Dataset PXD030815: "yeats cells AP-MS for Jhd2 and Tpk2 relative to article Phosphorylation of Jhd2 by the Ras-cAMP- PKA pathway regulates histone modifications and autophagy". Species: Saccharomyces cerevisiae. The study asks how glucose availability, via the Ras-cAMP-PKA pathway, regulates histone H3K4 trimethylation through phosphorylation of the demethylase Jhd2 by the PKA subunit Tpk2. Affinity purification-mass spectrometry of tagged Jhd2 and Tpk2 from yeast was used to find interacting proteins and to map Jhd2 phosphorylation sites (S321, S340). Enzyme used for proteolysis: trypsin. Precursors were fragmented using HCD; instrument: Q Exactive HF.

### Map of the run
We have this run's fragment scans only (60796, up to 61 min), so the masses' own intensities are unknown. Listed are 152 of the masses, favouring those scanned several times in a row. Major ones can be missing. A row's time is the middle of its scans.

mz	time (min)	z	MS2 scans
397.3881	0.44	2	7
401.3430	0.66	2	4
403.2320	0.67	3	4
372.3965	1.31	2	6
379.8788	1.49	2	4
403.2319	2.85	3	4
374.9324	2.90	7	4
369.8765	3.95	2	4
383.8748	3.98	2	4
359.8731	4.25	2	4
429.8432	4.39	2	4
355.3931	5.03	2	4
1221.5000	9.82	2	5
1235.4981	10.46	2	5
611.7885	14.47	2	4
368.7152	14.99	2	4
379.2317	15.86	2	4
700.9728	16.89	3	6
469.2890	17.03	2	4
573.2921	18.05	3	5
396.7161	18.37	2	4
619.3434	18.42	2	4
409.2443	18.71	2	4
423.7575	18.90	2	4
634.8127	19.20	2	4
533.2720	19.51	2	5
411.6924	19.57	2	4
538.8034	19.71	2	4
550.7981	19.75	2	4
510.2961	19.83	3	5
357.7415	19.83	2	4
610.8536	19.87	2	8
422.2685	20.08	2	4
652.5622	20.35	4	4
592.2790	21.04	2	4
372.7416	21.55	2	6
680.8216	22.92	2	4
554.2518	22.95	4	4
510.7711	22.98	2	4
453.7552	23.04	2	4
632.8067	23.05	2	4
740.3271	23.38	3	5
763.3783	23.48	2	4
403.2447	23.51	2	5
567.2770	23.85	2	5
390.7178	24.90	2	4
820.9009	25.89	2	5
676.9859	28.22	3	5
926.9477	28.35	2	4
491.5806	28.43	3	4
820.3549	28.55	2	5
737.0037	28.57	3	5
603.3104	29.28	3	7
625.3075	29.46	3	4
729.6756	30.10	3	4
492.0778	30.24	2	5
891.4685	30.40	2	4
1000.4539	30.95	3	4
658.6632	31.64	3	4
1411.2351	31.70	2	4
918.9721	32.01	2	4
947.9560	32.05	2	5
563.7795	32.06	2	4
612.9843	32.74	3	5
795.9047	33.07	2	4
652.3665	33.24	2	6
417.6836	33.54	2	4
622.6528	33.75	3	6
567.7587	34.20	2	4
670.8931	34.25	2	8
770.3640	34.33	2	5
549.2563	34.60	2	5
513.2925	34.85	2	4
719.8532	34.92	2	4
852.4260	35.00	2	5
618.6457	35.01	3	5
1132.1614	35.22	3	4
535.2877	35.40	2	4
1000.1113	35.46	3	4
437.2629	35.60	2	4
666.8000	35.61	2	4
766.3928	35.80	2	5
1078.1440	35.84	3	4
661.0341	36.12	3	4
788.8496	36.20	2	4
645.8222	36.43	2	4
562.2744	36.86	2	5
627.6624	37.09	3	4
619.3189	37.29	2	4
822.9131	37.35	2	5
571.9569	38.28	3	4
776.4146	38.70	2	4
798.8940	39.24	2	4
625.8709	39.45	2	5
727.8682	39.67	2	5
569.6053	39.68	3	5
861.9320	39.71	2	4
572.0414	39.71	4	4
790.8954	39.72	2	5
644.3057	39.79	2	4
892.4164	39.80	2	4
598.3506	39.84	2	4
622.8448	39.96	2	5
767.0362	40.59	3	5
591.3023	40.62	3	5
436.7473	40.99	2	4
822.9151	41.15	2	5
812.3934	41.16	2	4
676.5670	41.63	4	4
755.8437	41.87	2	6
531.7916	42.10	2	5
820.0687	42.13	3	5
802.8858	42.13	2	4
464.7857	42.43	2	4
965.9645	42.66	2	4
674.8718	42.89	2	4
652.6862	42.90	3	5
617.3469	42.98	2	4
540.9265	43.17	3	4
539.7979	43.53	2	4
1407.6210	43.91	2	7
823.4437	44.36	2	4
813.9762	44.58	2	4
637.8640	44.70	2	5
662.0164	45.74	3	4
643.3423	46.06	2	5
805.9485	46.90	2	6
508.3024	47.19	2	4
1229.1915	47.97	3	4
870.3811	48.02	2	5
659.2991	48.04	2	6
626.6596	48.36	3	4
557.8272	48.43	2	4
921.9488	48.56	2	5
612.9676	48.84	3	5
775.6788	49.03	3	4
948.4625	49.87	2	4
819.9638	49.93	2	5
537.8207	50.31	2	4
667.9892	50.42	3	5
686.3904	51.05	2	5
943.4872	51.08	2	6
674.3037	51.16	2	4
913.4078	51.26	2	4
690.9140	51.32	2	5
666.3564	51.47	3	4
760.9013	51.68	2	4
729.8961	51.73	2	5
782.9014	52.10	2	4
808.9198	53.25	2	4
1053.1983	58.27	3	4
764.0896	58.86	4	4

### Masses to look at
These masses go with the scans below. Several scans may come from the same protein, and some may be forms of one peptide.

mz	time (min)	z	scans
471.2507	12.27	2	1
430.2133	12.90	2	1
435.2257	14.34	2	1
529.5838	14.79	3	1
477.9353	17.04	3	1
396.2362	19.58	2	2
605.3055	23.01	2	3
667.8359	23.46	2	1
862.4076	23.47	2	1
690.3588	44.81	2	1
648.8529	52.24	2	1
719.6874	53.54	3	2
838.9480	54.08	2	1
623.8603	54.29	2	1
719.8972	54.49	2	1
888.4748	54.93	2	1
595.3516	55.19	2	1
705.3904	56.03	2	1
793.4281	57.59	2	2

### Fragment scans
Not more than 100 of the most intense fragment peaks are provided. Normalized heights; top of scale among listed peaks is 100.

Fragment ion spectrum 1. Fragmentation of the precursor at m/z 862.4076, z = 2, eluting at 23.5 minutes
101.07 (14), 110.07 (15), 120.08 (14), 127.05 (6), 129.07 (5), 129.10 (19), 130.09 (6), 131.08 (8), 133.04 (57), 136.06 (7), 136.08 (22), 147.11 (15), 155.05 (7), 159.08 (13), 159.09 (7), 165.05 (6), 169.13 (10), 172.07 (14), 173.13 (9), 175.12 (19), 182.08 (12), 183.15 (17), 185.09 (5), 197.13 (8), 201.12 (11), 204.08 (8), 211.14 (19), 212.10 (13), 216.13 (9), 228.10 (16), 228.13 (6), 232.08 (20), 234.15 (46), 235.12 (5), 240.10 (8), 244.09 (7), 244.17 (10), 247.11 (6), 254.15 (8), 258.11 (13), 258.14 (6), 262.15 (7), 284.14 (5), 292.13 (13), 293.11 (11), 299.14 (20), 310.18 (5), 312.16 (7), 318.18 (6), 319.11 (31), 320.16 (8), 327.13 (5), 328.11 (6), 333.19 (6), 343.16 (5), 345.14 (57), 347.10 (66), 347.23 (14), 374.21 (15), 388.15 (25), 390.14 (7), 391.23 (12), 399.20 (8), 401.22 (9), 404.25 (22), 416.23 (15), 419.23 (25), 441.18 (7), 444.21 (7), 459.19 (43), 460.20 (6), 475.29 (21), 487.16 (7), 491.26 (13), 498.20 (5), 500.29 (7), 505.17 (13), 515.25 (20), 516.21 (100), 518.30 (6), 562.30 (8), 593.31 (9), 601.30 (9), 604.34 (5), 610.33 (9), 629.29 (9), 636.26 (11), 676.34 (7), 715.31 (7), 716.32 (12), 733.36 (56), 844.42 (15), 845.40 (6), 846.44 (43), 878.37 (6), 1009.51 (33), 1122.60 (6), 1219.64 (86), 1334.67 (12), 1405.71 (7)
Call: SAC(+57.02)ADPLYLGNAGTASR
Confidence in the match: 99%
Source protein: Pentafunctional AROM polypeptide (ARO1, P08566)
Labelled peaks:
131.08: a2
133.04: immonium C(cam)
136.08: immonium Y
159.08: b2
175.12: y1
319.11: b3
333.19: y3
347.10: internal-C(+57.02)AD
374.21: internal-PLY
390.14: b4
416.23: y4-H2O
487.16: b5-H2O
491.26: y5
505.17: b5
562.30: y6
610.33: y12²⁺
676.34: y7
715.31: b7
733.36: y8
846.44: y9
878.37: b8
1009.51: y10
1122.60: y11
1219.64: y12
1334.67: y13
1405.71: y14

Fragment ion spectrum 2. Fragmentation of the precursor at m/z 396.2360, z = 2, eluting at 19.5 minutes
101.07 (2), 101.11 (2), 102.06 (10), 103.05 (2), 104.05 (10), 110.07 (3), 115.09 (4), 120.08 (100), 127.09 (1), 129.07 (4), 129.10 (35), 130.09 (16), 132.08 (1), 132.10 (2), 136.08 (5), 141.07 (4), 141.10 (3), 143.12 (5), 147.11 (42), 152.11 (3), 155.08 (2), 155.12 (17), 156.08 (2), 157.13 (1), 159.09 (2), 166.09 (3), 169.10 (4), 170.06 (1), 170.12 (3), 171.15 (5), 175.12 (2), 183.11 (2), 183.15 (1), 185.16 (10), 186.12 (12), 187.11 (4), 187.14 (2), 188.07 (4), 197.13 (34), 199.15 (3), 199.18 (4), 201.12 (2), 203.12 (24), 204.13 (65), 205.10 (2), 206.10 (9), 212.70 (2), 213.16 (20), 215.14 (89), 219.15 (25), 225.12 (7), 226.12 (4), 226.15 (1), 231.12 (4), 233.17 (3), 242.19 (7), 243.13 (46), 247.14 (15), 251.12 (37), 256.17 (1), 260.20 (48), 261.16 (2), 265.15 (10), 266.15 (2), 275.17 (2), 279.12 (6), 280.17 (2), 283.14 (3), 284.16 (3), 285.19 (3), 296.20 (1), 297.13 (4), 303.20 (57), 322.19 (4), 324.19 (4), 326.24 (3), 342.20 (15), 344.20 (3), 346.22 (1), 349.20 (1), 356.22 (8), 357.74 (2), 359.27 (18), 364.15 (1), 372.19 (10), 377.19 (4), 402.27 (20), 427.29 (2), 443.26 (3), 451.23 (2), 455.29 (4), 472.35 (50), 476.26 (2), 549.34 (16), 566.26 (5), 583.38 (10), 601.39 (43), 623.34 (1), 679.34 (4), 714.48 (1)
Call: ELFVVGK
Confidence in the match: 99%
Source protein: Pentafunctional AROM polypeptide (ARO1, P08566)
Labelled peaks:
101.11: immonium K
102.06: a1
120.08: immonium F
129.10: y1-H2O
130.09: y1-NH3
147.11: y1
171.15: internal-VV-CO
186.12: y2-H2O
187.11: y2-NH3
199.15: internal-VV
204.13: y2
215.14: a2
219.15: internal-FV-CO
225.12: b2-H2O
233.17: internal-LF-CO
243.13: b2
247.14: internal-FV
256.17: internal-VVG
261.16: internal-LF
275.17: y5²⁺
285.19: y3-H2O
303.20: y3
346.22: internal-FVV
372.19: b3-H2O
402.27: y4
549.34: y5

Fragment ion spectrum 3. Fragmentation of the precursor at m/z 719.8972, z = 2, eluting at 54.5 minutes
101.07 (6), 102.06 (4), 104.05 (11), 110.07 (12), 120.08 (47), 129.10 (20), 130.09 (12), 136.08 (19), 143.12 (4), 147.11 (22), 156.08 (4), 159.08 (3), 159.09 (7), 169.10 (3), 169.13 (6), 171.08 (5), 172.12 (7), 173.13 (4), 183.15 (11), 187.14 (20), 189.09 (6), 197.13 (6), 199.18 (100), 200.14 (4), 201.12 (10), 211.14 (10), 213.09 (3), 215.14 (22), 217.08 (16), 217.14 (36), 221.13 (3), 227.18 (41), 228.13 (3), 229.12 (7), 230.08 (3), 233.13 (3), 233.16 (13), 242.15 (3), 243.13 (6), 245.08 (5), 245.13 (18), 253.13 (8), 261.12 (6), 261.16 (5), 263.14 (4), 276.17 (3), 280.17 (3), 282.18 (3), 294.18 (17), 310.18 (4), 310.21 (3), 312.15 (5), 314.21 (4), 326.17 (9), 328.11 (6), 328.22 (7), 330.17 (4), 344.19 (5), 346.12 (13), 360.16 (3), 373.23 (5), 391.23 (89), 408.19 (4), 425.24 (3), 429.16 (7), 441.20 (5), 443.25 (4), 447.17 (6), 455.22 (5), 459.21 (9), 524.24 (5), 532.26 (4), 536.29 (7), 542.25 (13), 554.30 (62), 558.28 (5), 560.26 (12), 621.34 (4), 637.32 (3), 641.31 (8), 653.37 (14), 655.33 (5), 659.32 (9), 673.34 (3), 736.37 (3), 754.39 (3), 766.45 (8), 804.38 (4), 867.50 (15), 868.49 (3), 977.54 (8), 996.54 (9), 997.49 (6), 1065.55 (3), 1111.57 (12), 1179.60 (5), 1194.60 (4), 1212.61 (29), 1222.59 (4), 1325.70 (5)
Call: ILTDETLVYPFK
Confidence in the match: 99%
Source protein: Pentafunctional AROM polypeptide (ARO1, P08566)
Labelled peaks:
102.06: immonium E
120.08: immonium F
129.10: y1-H2O
130.09: y1-NH3
136.08: immonium Y
147.11: y1
187.14: internal-LT-CO
189.09: internal-TD-CO
197.13: internal-LT-H2O
199.18: a2
215.14: internal-LT
217.08: internal-TD
217.14: internal-PF-CO
227.18: b2
233.13: internal-YP-CO
245.08: internal-DE
245.13: internal-PF
261.12: internal-YP
263.14: internal-VY
276.17: y2-H2O
294.18: y2
310.21: b3-H2O
312.15: internal-LTD-H2O
314.21: internal-TLV
328.11: internal-TDE-H2O
328.22: b3
330.17: internal-LTD
346.12: internal-TDE
373.23: y3-H2O
391.23: y3
408.19: internal-YPF
425.24: b4-H2O
443.25: b4
447.17: internal-TDET
459.21: internal-LTDE
536.29: y4-H2O
554.30: y4
653.37: y5
655.33: b6-H2O
673.34: b6
766.45: y6
867.50: y7
996.54: y8
1111.57: y9
1194.60: y10-H2O
1212.61: y10
1325.70: y11

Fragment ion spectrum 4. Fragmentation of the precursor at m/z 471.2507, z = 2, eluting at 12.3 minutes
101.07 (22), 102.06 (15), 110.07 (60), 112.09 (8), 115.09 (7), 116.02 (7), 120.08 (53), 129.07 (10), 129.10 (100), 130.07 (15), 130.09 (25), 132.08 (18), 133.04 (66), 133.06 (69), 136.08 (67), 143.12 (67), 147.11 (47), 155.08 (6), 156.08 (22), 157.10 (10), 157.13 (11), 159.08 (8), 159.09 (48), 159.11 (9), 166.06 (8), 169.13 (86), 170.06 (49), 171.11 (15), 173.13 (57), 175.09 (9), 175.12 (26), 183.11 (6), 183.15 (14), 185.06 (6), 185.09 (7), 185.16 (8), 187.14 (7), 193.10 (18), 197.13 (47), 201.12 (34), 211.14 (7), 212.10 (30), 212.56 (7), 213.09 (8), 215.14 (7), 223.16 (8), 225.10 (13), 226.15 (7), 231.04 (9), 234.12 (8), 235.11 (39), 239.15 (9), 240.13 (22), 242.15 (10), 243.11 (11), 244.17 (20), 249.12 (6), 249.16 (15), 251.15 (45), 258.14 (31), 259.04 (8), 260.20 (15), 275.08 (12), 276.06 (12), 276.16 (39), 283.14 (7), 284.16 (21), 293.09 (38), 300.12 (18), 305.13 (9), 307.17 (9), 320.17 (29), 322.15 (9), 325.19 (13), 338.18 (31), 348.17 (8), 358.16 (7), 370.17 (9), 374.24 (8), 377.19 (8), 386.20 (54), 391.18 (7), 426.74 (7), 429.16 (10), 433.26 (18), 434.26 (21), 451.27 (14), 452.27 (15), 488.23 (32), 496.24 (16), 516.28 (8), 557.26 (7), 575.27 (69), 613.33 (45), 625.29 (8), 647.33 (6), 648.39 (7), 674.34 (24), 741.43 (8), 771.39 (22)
Call: GLPVSPDEK
Confidence in the match: 99%
Source protein: Pentafunctional AROM polypeptide (ARO1, P08566)
Labelled peaks:
102.06: immonium E
129.10: y1-H2O
130.09: y1-NH3
143.12: a2
147.11: y1
171.11: b2
258.14: y2-H2O
276.16: y2
284.16: internal-PVS
300.12: internal-SPD
377.19: y7-H2O²⁺
386.20: y7²⁺
391.18: y3
429.16: internal-SPDE
488.23: y4
496.24: internal-PVSPD
557.26: y5-H2O
575.27: y5
674.34: y6
771.39: y7

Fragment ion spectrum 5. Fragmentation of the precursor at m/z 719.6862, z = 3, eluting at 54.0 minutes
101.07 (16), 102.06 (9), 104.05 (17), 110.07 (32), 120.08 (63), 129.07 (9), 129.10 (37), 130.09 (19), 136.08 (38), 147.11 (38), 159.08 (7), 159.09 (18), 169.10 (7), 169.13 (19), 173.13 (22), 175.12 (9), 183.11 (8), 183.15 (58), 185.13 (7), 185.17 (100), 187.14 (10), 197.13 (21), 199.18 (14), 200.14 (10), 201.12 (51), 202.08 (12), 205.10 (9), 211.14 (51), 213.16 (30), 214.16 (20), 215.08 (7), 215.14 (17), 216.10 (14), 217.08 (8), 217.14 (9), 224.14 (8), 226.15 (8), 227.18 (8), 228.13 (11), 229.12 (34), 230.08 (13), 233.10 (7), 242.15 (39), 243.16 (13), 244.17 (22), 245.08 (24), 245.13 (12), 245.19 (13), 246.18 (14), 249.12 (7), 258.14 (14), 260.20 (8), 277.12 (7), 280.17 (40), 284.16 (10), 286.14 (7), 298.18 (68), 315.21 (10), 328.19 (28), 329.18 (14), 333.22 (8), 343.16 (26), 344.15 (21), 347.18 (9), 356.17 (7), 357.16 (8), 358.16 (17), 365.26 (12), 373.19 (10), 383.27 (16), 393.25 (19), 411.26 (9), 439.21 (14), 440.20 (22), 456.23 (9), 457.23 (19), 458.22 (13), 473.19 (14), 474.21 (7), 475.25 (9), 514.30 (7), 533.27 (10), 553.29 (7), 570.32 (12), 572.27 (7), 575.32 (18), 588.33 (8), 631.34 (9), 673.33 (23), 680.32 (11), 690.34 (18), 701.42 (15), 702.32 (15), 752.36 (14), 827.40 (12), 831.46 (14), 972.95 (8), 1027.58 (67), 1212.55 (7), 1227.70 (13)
Call: LVDLDELFEQQHN(+0.98)NQSVK
Confidence in the match: 95%
Source protein: Pentafunctional AROM polypeptide (ARO1, P08566)
Labelled peaks:
101.07: immonium Q
102.06: immonium E
110.07: immonium H
120.08: immonium F
129.10: y1-H2O
130.09: y1-NH3
147.11: y1
185.17: a2
213.16: b2
246.18: y2
315.21: y3-H2O
328.19: b3
333.22: y3
358.16: internal-LDE
473.19: internal-DLDE
575.32: y5
680.32: y11²⁺
690.34: y6
827.40: y7
972.95: y16²⁺
1212.55: y10

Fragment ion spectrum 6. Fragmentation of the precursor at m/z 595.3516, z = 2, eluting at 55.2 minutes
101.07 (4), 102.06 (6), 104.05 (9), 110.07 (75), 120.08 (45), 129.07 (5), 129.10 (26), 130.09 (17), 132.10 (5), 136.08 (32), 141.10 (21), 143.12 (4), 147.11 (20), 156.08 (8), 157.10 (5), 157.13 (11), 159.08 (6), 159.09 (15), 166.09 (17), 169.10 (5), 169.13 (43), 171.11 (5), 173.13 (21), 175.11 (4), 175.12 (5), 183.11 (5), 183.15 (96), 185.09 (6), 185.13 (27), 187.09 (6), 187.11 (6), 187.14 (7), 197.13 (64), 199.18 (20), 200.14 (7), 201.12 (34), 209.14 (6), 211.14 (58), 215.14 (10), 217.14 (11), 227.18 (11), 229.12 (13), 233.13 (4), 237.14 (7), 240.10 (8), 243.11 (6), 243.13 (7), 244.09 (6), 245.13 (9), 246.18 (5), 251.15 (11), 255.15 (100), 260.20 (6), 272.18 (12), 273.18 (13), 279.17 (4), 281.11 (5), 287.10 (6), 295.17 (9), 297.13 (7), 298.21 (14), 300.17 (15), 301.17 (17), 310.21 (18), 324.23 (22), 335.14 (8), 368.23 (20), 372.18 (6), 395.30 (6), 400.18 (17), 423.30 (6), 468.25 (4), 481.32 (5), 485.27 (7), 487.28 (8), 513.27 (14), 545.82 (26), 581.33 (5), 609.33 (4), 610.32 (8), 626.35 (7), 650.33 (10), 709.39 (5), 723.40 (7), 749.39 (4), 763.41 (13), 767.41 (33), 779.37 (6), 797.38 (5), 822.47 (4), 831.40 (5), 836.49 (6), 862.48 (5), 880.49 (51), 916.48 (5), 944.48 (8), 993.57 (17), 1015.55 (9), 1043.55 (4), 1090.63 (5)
Call: VPILGNDIIHV
Confidence in the match: 99%
Source protein: Pentafunctional AROM polypeptide (ARO1, P08566)
Labelled peaks:
110.07: immonium H
169.13: a2
197.13: b2
237.14: y2-H2O
255.15: y2
287.10: internal-GND
310.21: b3
324.23: internal-PIL
368.23: y3
395.30: a4
400.18: internal-LGND
423.30: b4
481.32: y4
545.82: y10²⁺
610.32: internal-PILGND
709.39: b7
749.39: y7-H2O
767.41: y7
822.47: b8
862.48: y8-H2O
880.49: y8
993.57: y9
1090.63: y10

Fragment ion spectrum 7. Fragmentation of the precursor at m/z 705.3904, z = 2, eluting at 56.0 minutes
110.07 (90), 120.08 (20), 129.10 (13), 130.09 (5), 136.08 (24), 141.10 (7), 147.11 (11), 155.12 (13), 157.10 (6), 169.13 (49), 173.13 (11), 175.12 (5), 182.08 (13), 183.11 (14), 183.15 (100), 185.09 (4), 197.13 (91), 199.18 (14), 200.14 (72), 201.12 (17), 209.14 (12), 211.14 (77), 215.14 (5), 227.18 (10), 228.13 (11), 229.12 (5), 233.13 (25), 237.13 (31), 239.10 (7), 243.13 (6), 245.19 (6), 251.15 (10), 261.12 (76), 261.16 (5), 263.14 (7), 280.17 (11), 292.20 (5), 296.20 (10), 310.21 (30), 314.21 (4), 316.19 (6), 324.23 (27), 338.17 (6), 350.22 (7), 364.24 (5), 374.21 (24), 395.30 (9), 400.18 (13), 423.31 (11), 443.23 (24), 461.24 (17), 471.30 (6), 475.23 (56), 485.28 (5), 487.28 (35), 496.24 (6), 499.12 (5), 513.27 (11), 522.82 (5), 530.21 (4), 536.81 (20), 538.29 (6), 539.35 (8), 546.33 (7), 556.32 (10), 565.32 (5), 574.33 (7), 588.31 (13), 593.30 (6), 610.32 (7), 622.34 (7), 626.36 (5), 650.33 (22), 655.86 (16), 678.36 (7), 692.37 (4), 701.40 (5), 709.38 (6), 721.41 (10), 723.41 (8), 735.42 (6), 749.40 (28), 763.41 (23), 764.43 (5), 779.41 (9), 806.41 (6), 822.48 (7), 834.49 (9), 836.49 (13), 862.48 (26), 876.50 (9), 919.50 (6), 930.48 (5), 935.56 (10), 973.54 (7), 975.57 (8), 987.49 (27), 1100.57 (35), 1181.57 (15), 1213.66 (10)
Against scan 6, the neutral mass is about 220.08 Da heavier. Recurring here: that scan's b2, b3 and b8. Moved by the same mass: that scan's y2 to 475.23 (y4 here), y3 to 588.31 (y5 here), y4 to 701.40 (y6 here), y7 to 987.49 (y9 here), y8 to 1100.57 (y10 here).
Call: VPILGNDIIHVGY
Confidence in the match: 99%
Source protein: Pentafunctional AROM polypeptide (ARO1, P08566)
Labelled peaks:
110.07: immonium H
136.08: immonium Y
169.13: a2
182.08: y1
197.13: b2
239.10: y2
292.20: b3-H2O
310.21: b3
324.23: internal-PIL
338.17: y3
350.22: internal-IHV
364.24: internal-IIH
400.18: internal-LGND
475.23: y4
536.81: b10²⁺
588.31: y5
610.32: internal-PILGND
655.86: y12²⁺
701.40: y6
822.48: b8
930.48: y8
935.56: b9
987.49: y9
1100.57: y10
1213.66: y11

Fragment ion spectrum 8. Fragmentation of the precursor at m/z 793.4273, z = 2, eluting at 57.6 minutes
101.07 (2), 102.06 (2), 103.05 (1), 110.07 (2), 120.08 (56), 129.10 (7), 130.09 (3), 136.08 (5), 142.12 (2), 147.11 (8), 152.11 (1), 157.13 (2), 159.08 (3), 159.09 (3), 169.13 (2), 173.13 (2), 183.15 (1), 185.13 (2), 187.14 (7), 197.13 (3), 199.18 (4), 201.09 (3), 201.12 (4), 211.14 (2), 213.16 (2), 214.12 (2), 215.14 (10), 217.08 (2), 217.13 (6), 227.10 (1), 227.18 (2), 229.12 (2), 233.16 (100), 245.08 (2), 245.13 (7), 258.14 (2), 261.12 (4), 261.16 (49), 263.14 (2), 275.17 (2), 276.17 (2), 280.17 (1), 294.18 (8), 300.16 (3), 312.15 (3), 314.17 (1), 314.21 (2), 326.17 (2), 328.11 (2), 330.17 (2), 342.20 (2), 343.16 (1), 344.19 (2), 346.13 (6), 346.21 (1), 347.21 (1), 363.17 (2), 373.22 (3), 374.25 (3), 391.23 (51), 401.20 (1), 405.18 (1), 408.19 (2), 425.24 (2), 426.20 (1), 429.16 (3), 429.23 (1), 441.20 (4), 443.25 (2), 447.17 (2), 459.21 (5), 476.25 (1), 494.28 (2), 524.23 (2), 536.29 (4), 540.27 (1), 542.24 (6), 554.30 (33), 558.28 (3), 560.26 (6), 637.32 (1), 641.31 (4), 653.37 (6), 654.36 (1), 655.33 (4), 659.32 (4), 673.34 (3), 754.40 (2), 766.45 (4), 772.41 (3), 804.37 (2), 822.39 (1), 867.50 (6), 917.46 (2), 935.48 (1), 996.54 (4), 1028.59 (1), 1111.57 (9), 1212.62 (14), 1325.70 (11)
Relative to scan 3, the neutral mass is about 147.06 Da heavier. The peaks in common include scan 3's y4, y5, y6, y7, y8, y9, y10 and y11. Shifted by that mass: scan 3's b2 to 374.25 (b3 here).
Call: FILTDETLVYPFK
Confidence in the match: 99%
Source protein: Pentafunctional AROM polypeptide (ARO1, P08566)
Labelled peaks:
102.06: immonium E
120.08: immonium F
129.10: y1-H2O
130.09: y1-NH3
136.08: immonium Y
147.11: y1
187.14: internal-LT-CO
197.13: internal-LT-H2O
199.18: internal-IL-CO
213.16: internal-LV
215.14: internal-LT
217.08: internal-TD
217.13: internal-PF-CO
227.18: internal-IL
233.16: a2
245.08: internal-DE
245.13: internal-PF
261.12: internal-YP
261.16: b2
263.14: internal-VY
276.17: y2-H2O
294.18: y2
312.15: internal-LTD-H2O
314.21: internal-TLV
328.11: internal-TDE-H2O
330.17: internal-LTD
346.13: internal-TDE
373.22: y3-H2O
374.25: b3
391.23: y3
408.19: internal-YPF
443.25: internal-ILTD
459.21: internal-LTDE
536.29: y4-H2O
554.30: y4
653.37: y5
766.45: y6
867.50: y7
996.54: y8
1111.57: y9
1212.62: y10
1325.70: y11

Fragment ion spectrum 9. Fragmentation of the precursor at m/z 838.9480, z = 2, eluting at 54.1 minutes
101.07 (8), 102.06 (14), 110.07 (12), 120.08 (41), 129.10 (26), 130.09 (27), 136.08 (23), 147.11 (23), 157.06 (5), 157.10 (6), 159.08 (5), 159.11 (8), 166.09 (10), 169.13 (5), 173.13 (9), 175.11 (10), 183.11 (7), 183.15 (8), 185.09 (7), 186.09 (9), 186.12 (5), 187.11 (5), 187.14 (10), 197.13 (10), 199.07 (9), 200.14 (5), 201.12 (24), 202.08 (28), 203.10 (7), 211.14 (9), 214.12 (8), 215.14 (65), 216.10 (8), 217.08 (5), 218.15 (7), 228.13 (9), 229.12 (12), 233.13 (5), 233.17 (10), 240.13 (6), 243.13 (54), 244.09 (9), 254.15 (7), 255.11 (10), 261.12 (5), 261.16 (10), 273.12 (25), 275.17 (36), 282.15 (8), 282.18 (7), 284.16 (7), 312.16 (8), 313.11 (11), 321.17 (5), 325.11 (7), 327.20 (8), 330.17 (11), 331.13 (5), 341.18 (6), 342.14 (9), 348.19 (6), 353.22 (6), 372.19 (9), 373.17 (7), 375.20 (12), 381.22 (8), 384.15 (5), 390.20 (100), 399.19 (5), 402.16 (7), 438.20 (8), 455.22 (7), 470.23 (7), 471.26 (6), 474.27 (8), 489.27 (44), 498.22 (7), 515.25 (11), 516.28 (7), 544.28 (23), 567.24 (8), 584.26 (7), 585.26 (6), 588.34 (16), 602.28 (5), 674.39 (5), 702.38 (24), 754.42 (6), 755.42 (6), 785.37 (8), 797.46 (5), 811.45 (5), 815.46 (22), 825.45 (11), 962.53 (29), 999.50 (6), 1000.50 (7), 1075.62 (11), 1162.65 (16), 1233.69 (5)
Call: LESNASLFLNVVN(+0.98)GAK
Confidence in the match: 99%
Source protein: Pentafunctional AROM polypeptide (ARO1, P08566)
Labelled peaks:
102.06: immonium E
120.08: immonium F
129.10: y1-H2O
130.09: y1-NH3
147.11: y1
159.08: internal-AS
186.09: internal-NA
186.12: internal-NV-CO
199.07: internal-ES-H2O
200.14: y2-H2O
201.12: y2-NH3
202.08: internal-SN
214.12: internal-NV
215.14: a2
217.08: internal-ES
218.15: y2
228.13: internal-LN
233.17: internal-LF-CO
243.13: b2
244.09: internal-N(+0.98)GA
255.11: internal-SNA-H2O
261.16: internal-LF
273.12: internal-SNA
275.17: y3
312.16: b3-H2O
313.11: internal-ESN-H2O
327.20: internal-LNV
330.17: b3
331.13: internal-ESN
348.19: internal-SLF
372.19: y4-H2O
373.17: y4-NH3
375.20: internal-FLN
390.20: y4
402.16: internal-ESNA
474.27: internal-FLNV
489.27: y5
498.22: b5-NH3
515.25: b5
584.26: b6-H2O
585.26: b6-NH3
588.34: y6
602.28: b6
702.38: y7
815.46: y8
962.53: y9
1075.62: y10
1162.65: y11
1233.69: y12

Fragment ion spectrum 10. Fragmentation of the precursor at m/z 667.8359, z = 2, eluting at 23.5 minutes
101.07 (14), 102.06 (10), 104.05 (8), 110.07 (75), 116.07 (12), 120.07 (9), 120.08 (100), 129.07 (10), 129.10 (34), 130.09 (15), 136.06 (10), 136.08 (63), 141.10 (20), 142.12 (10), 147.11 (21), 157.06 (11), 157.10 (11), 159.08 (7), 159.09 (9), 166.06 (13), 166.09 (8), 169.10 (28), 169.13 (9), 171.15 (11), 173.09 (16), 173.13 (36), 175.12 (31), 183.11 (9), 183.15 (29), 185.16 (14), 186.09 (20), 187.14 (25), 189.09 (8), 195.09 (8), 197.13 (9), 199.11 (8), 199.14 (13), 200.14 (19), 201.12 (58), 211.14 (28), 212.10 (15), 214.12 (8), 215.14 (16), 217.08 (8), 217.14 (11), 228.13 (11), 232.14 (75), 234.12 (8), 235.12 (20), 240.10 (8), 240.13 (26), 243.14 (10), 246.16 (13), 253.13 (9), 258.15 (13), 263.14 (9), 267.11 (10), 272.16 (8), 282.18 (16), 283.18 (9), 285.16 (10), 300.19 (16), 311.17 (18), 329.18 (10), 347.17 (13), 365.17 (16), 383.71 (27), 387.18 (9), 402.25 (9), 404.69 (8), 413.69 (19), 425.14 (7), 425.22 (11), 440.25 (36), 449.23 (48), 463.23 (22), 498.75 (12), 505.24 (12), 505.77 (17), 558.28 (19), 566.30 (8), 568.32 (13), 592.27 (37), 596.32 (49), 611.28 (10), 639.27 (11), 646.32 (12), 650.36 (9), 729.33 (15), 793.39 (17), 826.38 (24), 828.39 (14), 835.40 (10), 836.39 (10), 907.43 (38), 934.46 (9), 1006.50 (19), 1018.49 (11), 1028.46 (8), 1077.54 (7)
Call: VGTAVNFEDNLR
Confidence in the match: 95%
Source protein: Pentafunctional AROM polypeptide (ARO1, P08566)
Labelled peaks:
102.06: immonium E
120.08: immonium F
129.10: a2
157.10: b2
175.12: y1
240.13: b3-H2O
258.15: b3
311.17: b4-H2O
329.18: b4
402.25: y3
646.32: y5
793.39: y6
907.43: y7
1006.50: y8
1077.54: y9

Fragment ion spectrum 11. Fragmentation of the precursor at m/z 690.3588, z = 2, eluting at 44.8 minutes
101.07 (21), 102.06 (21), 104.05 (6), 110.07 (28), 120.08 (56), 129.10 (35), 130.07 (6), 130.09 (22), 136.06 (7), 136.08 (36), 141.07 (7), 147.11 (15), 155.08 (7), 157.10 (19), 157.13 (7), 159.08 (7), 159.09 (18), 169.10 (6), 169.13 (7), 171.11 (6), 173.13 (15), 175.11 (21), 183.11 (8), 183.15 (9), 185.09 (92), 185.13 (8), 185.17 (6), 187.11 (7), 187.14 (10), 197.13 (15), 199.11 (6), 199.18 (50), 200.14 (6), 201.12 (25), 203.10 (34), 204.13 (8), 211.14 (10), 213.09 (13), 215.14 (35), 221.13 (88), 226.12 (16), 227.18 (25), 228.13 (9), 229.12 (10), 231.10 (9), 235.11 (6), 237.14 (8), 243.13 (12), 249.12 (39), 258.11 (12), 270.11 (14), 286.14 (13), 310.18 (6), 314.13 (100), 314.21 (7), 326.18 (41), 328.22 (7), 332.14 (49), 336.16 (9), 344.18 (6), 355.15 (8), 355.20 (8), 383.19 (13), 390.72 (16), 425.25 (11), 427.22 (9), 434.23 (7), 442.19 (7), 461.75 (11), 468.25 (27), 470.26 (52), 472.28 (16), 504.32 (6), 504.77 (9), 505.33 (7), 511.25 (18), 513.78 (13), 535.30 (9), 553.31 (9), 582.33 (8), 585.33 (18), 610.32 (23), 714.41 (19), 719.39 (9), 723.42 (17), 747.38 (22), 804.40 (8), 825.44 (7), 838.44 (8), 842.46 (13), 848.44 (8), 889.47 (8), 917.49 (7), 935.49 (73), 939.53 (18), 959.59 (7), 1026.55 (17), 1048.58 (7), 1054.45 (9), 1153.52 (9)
Call: TTELPDGIQVHGL
Confidence in the match: 99%
Source protein: Pentafunctional AROM polypeptide (ARO1, P08566)
Labelled peaks:
101.07: immonium Q
102.06: immonium E
110.07: immonium H
171.11: y2-H2O
175.11: a2
185.09: b2-H2O
203.10: b2
270.11: internal-PDG
286.14: internal-DGI
314.13: b3-H2O
326.18: y3
332.14: b3
383.19: internal-LPDG
425.25: y4
427.22: b4-H2O
468.25: y9²⁺
511.25: internal-PDGIQ
553.31: y5
610.32: internal-PDGIQV
723.42: y7
838.44: y8
917.49: y9-H2O
935.49: y9
1048.58: y10

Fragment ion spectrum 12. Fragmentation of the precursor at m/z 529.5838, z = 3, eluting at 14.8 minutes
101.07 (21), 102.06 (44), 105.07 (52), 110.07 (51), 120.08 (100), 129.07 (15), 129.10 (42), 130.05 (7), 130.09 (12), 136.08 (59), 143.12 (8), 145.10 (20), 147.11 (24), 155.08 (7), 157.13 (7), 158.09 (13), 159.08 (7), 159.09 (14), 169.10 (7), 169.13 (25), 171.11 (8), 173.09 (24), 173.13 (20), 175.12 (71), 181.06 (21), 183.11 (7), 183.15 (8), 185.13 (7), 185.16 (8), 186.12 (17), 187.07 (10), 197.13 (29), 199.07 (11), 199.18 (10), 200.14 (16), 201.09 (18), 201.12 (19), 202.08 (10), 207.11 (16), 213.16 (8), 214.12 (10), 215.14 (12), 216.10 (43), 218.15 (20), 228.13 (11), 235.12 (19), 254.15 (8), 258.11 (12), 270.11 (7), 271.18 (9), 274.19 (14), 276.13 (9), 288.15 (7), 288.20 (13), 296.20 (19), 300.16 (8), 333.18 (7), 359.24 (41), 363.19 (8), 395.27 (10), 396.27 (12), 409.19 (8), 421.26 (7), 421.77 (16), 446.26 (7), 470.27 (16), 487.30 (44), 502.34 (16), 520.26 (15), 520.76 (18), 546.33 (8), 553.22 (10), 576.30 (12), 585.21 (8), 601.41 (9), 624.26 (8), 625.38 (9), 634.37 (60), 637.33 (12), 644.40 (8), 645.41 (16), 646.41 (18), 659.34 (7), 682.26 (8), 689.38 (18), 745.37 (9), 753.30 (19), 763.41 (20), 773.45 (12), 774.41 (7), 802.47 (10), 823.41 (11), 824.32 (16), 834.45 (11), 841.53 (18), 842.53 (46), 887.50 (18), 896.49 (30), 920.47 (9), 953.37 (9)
Call: APHC(+57.02)SAEAEFQALR
Confidence in the match: 99%
Source protein: Pentafunctional AROM polypeptide (ARO1, P08566)
Labelled peaks:
101.07: immonium Q
102.06: immonium E
110.07: immonium H
120.08: immonium F
158.09: y1-NH3
169.10: b2
175.12: y1
271.18: y2-NH3
288.15: b3-H2O
288.20: y2
359.24: y3
470.27: y4-NH3
487.30: y4
553.22: b5
624.26: b6
634.37: y5
682.26: internal-PHC(+57.02)SAE
753.30: b7
763.41: y6
834.45: y7

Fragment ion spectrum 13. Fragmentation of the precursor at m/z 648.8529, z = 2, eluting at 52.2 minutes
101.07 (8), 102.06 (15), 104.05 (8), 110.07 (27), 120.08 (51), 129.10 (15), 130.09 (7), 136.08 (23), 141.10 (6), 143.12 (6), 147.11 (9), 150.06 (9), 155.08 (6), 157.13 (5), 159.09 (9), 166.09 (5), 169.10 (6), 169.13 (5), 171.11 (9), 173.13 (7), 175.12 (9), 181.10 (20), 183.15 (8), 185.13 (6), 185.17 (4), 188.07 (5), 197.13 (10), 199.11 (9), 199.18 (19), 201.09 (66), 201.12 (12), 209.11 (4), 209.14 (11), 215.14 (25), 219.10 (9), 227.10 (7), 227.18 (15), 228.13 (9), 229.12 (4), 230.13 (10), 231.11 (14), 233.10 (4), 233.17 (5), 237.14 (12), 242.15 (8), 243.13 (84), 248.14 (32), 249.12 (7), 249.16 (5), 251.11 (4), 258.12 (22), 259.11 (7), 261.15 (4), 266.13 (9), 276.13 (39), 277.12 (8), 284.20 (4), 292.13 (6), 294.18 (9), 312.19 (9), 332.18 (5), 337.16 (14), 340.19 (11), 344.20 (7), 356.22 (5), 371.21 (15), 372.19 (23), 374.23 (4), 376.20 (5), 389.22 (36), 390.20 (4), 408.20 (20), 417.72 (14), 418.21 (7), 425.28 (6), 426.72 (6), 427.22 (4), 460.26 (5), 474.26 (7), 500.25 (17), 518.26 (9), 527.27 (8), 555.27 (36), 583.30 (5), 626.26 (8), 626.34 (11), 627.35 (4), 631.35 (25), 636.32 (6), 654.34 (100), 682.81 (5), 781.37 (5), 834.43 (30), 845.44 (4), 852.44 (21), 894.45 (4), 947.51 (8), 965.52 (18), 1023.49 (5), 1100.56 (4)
Call: GAHAAFVPTLLEA
Confidence in the match: 99%
Source protein: Pentafunctional AROM polypeptide (ARO1, P08566)
Labelled peaks:
101.07: a2
102.06: immonium E
110.07: immonium H
120.08: immonium F
201.09: y2-H2O
219.10: y2
266.13: b3
294.18: internal-PTL-H2O
312.19: internal-PTL
332.18: y3
337.16: b4
344.20: internal-FVP
356.22: internal-LLE
376.20: b8²⁺
389.22: internal-AAFV
408.20: b5
417.72: b9-H2O²⁺
425.28: internal-PTLL
426.72: b9²⁺
474.26: b10-H2O²⁺
527.27: a6
555.27: b6
626.34: a7
636.32: b7-H2O
654.34: b7
834.43: b9-H2O
852.44: b9
947.51: b10-H2O
965.52: b10

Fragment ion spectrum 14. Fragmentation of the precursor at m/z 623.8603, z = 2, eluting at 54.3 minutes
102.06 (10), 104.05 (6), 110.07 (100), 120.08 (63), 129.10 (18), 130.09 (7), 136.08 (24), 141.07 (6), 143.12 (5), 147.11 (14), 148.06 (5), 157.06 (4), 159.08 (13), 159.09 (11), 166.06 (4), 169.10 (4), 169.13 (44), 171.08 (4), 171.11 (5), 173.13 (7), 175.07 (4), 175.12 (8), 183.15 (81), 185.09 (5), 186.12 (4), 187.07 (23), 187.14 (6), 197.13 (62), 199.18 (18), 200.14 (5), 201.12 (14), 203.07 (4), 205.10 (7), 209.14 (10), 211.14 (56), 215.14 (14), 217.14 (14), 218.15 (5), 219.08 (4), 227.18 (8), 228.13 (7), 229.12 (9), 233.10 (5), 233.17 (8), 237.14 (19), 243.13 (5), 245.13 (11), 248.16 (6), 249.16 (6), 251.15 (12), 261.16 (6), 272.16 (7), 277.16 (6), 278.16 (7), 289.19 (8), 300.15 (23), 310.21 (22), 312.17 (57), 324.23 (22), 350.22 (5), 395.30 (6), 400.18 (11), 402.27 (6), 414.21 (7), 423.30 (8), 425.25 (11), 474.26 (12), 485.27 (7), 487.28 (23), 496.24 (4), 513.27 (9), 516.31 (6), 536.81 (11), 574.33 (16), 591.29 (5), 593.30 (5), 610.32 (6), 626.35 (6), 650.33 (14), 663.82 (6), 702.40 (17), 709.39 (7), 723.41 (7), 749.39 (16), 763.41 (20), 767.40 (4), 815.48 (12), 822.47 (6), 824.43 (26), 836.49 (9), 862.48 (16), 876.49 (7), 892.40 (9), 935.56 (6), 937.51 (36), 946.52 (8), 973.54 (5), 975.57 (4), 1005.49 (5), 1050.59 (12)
Against scan 6, the neutral mass is about 57.02 Da heavier. The peaks in common include scan 6's b2, b3, b4, b7 and b8. Moved by the same mass: that scan's y2 to 312.17 (y3 here), y3 to 425.25 (y4 here), y7 to 824.43 (y8 here), y8 to 937.51 (y9 here), y9 to 1050.59 (y10 here).
Call: VPILGNDIIHVG
Confidence in the match: 99%
Source protein: Pentafunctional AROM polypeptide (ARO1, P08566)
Labelled peaks:
110.07: immonium H
169.13: a2
197.13: b2
310.21: b3
312.17: y3
324.23: internal-PIL
350.22: internal-IHV
395.30: a4
400.18: internal-LGND
423.30: b4
425.25: y4
536.81: b10²⁺
574.33: y11²⁺
610.32: internal-PILGND
709.39: b7
749.39: y7-H2O
767.40: y7
822.47: b8
824.43: y8
935.56: b9
937.51: y9
1050.59: y10

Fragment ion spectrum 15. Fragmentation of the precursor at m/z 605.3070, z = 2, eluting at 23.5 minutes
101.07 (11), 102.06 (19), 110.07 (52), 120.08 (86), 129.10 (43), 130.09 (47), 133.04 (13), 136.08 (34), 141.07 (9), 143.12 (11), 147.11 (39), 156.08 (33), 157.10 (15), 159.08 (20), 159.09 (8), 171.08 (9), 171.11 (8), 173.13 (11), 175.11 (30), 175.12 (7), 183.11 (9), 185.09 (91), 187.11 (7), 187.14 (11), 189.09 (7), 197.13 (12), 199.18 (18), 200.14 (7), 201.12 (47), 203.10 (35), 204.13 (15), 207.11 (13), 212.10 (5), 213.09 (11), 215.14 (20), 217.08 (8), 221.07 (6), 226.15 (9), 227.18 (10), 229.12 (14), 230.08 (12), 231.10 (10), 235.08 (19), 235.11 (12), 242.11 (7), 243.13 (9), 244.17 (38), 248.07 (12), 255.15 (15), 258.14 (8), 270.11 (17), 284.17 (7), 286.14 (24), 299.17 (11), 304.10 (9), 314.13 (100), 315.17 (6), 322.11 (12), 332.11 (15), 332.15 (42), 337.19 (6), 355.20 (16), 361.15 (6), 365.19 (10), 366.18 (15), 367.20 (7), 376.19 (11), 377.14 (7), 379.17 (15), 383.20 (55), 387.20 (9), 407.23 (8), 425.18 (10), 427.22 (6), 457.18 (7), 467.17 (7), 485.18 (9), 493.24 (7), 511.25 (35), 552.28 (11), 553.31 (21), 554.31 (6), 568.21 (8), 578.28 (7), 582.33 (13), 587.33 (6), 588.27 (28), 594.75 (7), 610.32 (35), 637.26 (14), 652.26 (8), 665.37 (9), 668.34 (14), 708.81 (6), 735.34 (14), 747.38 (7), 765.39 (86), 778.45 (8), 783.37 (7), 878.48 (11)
Against scan 11, the neutral mass is about 170.10 Da lighter. Shared peaks include that scan's b2 and b3. Shifted by that mass: scan 11's y3 to 156.08 (y1 here), y4 to 255.15 (y2 here), y7 to 553.31 (y5 here), y8 to 668.34 (y6 here), y9 to 765.39 (y7 here).
Call: TTELPDGIQVH
Confidence in the match: 99%
Source protein: Pentafunctional AROM polypeptide (ARO1, P08566)
Labelled peaks:
101.07: immonium Q
102.06: immonium E
110.07: immonium H
156.08: y1
175.11: a2
185.09: b2-H2O
203.10: b2
255.15: y2
270.11: internal-PDG
286.14: internal-DGI
299.17: internal-GIQ
314.13: b3-H2O
332.15: b3
365.19: y3-H2O
366.18: y3-NH3
427.22: b4-H2O
511.25: internal-PDGIQ
553.31: y5
610.32: internal-PDGIQV
668.34: y6
747.38: y7-H2O
765.39: y7
878.48: y8

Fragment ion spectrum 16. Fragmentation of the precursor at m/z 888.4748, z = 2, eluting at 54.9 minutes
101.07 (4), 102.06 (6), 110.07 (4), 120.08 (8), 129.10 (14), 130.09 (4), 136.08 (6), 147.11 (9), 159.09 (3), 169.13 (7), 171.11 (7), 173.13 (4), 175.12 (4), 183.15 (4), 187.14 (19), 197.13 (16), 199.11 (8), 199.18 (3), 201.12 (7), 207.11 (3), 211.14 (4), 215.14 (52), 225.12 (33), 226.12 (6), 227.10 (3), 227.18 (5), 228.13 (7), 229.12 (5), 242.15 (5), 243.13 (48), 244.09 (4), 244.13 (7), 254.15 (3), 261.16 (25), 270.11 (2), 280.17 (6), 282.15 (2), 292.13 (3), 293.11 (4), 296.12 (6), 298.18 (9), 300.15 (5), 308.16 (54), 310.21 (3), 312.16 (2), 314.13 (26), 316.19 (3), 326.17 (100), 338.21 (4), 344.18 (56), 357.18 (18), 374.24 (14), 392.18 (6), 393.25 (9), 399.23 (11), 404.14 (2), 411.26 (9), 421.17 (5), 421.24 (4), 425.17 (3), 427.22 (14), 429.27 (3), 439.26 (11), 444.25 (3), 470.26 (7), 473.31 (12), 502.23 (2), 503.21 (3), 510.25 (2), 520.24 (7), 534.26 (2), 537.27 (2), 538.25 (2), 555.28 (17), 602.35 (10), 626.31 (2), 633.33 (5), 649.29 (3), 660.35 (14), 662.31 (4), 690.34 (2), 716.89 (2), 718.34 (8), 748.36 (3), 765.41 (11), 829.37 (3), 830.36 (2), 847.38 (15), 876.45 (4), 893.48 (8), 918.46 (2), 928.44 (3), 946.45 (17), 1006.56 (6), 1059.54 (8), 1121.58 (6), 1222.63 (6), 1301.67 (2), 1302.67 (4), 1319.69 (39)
Call: ELTLPTDIQYEVINK
Confidence in the match: 99%
Source protein: Pentafunctional AROM polypeptide (ARO1, P08566)
Labelled peaks:
101.07: immonium Q
102.06: a1
129.10: y1-H2O
130.09: y1-NH3
136.08: immonium Y
147.11: y1
171.11: internal-PT-CO
183.15: internal-LP-CO
199.11: internal-PT
201.12: internal-DI-CO
211.14: internal-LP
215.14: a2
225.12: b2-H2O
228.13: internal-IN
229.12: internal-DI
242.15: internal-IQ
243.13: b2
244.13: y2-NH3
261.16: y2
292.13: internal-QY
293.11: internal-YE
296.12: internal-PTD-H2O
314.13: internal-PTD
316.19: a3
326.17: b3-H2O
344.18: b3
357.18: internal-DIQ
374.24: y3
392.18: internal-YEV
421.17: internal-QYE
427.22: internal-LPTD
439.26: b4-H2O
473.31: y4
520.24: internal-DIQY
534.26: internal-IQYE
555.28: internal-PTDIQ
602.35: y5
660.35: y11²⁺
716.89: y12²⁺
718.34: internal-PTDIQY
765.41: y6
876.45: y7-NH3
893.48: y7
1006.56: y8
1121.58: y9
1222.63: y10
1301.67: y11-H2O
1302.67: y11-NH3
1319.69: y11

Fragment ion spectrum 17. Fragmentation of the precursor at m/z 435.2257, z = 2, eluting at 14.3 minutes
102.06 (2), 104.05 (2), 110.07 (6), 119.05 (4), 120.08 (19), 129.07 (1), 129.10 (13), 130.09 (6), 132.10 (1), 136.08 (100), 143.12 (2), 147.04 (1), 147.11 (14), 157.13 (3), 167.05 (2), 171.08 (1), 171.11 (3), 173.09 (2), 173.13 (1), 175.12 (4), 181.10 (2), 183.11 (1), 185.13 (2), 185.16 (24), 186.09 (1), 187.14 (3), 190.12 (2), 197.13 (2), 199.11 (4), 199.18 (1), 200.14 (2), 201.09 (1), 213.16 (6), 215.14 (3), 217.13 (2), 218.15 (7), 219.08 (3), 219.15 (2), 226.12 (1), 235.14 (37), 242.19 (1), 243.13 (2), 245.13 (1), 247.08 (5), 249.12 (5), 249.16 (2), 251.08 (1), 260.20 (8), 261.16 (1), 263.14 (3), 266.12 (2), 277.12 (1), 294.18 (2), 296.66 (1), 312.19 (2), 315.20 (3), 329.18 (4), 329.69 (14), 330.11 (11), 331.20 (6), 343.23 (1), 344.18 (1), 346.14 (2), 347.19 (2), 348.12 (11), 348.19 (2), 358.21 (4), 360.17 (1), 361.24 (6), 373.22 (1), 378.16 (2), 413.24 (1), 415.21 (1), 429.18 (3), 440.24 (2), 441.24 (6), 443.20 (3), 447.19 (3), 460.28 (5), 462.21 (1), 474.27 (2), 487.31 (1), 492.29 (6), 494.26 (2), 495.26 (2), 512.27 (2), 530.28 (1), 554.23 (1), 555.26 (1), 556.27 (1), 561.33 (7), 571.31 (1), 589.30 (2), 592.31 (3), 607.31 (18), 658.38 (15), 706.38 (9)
Call: YVDMTIK
Confidence in the match: 99%
Source protein: Pentafunctional AROM polypeptide (ARO1, P08566)
Labelled peaks:
104.05: immonium M
129.10: y1-H2O
130.09: y1-NH3
136.08: immonium Y
147.11: y1
187.14: internal-TI-CO
197.13: internal-TI-H2O
215.14: internal-TI
219.08: internal-DM-CO
235.14: a2
242.19: y2-H2O
245.13: b2-H2O
247.08: internal-DM
260.20: y2
263.14: b2
330.11: internal-DMT-H2O
343.23: y3-H2O
346.14: internal-VDM
348.12: internal-DMT
361.24: y3
378.16: b3
447.19: internal-VDMT
474.27: y4-H2O
492.29: y4
589.30: y5-H2O
607.31: y5
706.38: y6

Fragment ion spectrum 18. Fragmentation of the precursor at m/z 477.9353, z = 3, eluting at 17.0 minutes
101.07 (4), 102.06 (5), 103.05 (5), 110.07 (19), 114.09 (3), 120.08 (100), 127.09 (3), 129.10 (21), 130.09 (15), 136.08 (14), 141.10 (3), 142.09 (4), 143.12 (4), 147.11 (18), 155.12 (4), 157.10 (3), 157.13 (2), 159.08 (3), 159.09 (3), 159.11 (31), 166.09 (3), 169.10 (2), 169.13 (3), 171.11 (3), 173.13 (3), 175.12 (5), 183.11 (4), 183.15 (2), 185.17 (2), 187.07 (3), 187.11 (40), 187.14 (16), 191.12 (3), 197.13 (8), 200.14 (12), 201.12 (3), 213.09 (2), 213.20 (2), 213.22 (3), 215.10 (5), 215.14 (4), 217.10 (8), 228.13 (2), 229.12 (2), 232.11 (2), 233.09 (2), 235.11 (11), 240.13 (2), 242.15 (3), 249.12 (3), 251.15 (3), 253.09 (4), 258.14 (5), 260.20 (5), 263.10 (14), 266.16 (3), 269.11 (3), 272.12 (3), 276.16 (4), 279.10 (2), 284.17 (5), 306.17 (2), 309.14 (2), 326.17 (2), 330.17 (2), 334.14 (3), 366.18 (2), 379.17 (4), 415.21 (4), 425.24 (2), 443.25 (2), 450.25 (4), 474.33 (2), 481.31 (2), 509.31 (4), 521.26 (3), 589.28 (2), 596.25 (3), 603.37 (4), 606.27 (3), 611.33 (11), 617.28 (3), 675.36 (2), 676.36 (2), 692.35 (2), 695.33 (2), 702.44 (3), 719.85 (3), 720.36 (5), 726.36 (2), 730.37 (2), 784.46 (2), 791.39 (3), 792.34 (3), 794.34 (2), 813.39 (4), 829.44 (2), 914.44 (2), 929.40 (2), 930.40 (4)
Call: NIHDHLVETIIK
Confidence in the match: 99%
Source protein: Pentafunctional AROM polypeptide (ARO1, P08566)
Labelled peaks:
102.06: immonium E
110.07: immonium H
129.10: y1-H2O
130.09: y1-NH3
147.11: y1
187.14: y3²⁺
200.14: a2
228.13: b2
260.20: y2
309.14: b5²⁺
474.33: y4
521.26: b9-H2O²⁺
589.28: a5
603.37: y5
617.28: b5
702.44: y6
730.37: b6
829.44: b7

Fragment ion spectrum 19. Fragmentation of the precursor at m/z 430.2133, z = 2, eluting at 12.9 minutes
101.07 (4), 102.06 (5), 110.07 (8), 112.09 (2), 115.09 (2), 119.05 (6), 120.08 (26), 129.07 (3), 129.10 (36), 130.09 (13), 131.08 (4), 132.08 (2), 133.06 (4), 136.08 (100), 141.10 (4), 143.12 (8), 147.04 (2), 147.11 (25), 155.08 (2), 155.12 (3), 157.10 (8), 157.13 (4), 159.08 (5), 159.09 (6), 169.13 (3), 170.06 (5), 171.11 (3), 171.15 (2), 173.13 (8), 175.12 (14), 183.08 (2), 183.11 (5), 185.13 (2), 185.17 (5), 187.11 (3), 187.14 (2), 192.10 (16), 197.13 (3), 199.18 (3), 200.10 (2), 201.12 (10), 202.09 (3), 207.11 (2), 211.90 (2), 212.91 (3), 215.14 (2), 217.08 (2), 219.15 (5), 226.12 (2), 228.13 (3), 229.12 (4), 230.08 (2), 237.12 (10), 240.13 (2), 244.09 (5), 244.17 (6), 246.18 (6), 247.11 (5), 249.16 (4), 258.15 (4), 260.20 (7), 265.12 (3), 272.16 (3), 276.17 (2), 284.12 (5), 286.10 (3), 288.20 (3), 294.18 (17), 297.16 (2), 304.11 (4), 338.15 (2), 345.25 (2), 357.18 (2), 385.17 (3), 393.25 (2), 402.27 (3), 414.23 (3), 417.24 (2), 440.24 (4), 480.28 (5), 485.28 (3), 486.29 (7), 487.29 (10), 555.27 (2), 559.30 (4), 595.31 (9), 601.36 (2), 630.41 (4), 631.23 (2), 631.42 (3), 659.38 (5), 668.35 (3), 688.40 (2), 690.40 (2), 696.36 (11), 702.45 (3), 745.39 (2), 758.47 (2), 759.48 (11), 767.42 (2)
Call: YTDSVFK
Confidence in the match: 99%
Source protein: Pentafunctional AROM polypeptide (ARO1, P08566)
Labelled peaks:
120.08: immonium F
129.10: y1-H2O
130.09: y1-NH3
136.08: immonium Y
147.11: y1
237.12: a2
247.11: b2-H2O
265.12: b2
276.17: y2-H2O
286.10: internal-TDS-H2O
294.18: y2
304.11: internal-TDS
393.25: y3
480.28: y4
595.31: y5
696.36: y6

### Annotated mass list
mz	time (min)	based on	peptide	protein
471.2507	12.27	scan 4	GLPVSPDEK	ARO1
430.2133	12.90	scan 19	YTDSVFK	ARO1
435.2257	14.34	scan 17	YVDMTIK	ARO1
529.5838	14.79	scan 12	APHC(+57.02)SAEAEFQALR	ARO1
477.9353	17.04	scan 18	NIHDHLVETIIK	ARO1
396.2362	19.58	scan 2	ELFVVGK	ARO1
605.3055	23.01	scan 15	TTELPDGIQVH	ARO1
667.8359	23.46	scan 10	VGTAVNFEDNLR	ARO1
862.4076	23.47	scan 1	SAC(+57.02)ADPLYLGNAGTASR	ARO1
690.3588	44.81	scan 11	TTELPDGIQVHGL	ARO1
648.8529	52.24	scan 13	GAHAAFVPTLLEA	ARO1
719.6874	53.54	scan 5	LVDLDELFEQQHN(+0.98)NQSVK	ARO1
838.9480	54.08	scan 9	LESNASLFLNVVN(+0.98)GAK	ARO1
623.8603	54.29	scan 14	VPILGNDIIHVG	ARO1
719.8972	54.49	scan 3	ILTDETLVYPFK	ARO1
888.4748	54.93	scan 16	ELTLPTDIQYEVINK	ARO1
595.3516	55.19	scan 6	VPILGNDIIHV	ARO1
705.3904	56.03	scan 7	VPILGNDIIHVGY	ARO1
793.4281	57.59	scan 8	FILTDETLVYPFK	ARO1

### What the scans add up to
- Scans 1, 2, 3, 4, 5, 6, 7, 8, 9, 10, 11, 12, 13, 14, 15, 16, 17, 18 and 19: 19 peptides of Pentafunctional AROM polypeptide (ARO1, P08566). These scans cover residues 7-31, 205-220, 332-340, 397-409, 488-504, 563-569, 612-618, 784-796, 916-933, 1040-1053, 1173-1187, 1229-1240, 1308-1314 and 1520-1532 of its 1588 residues.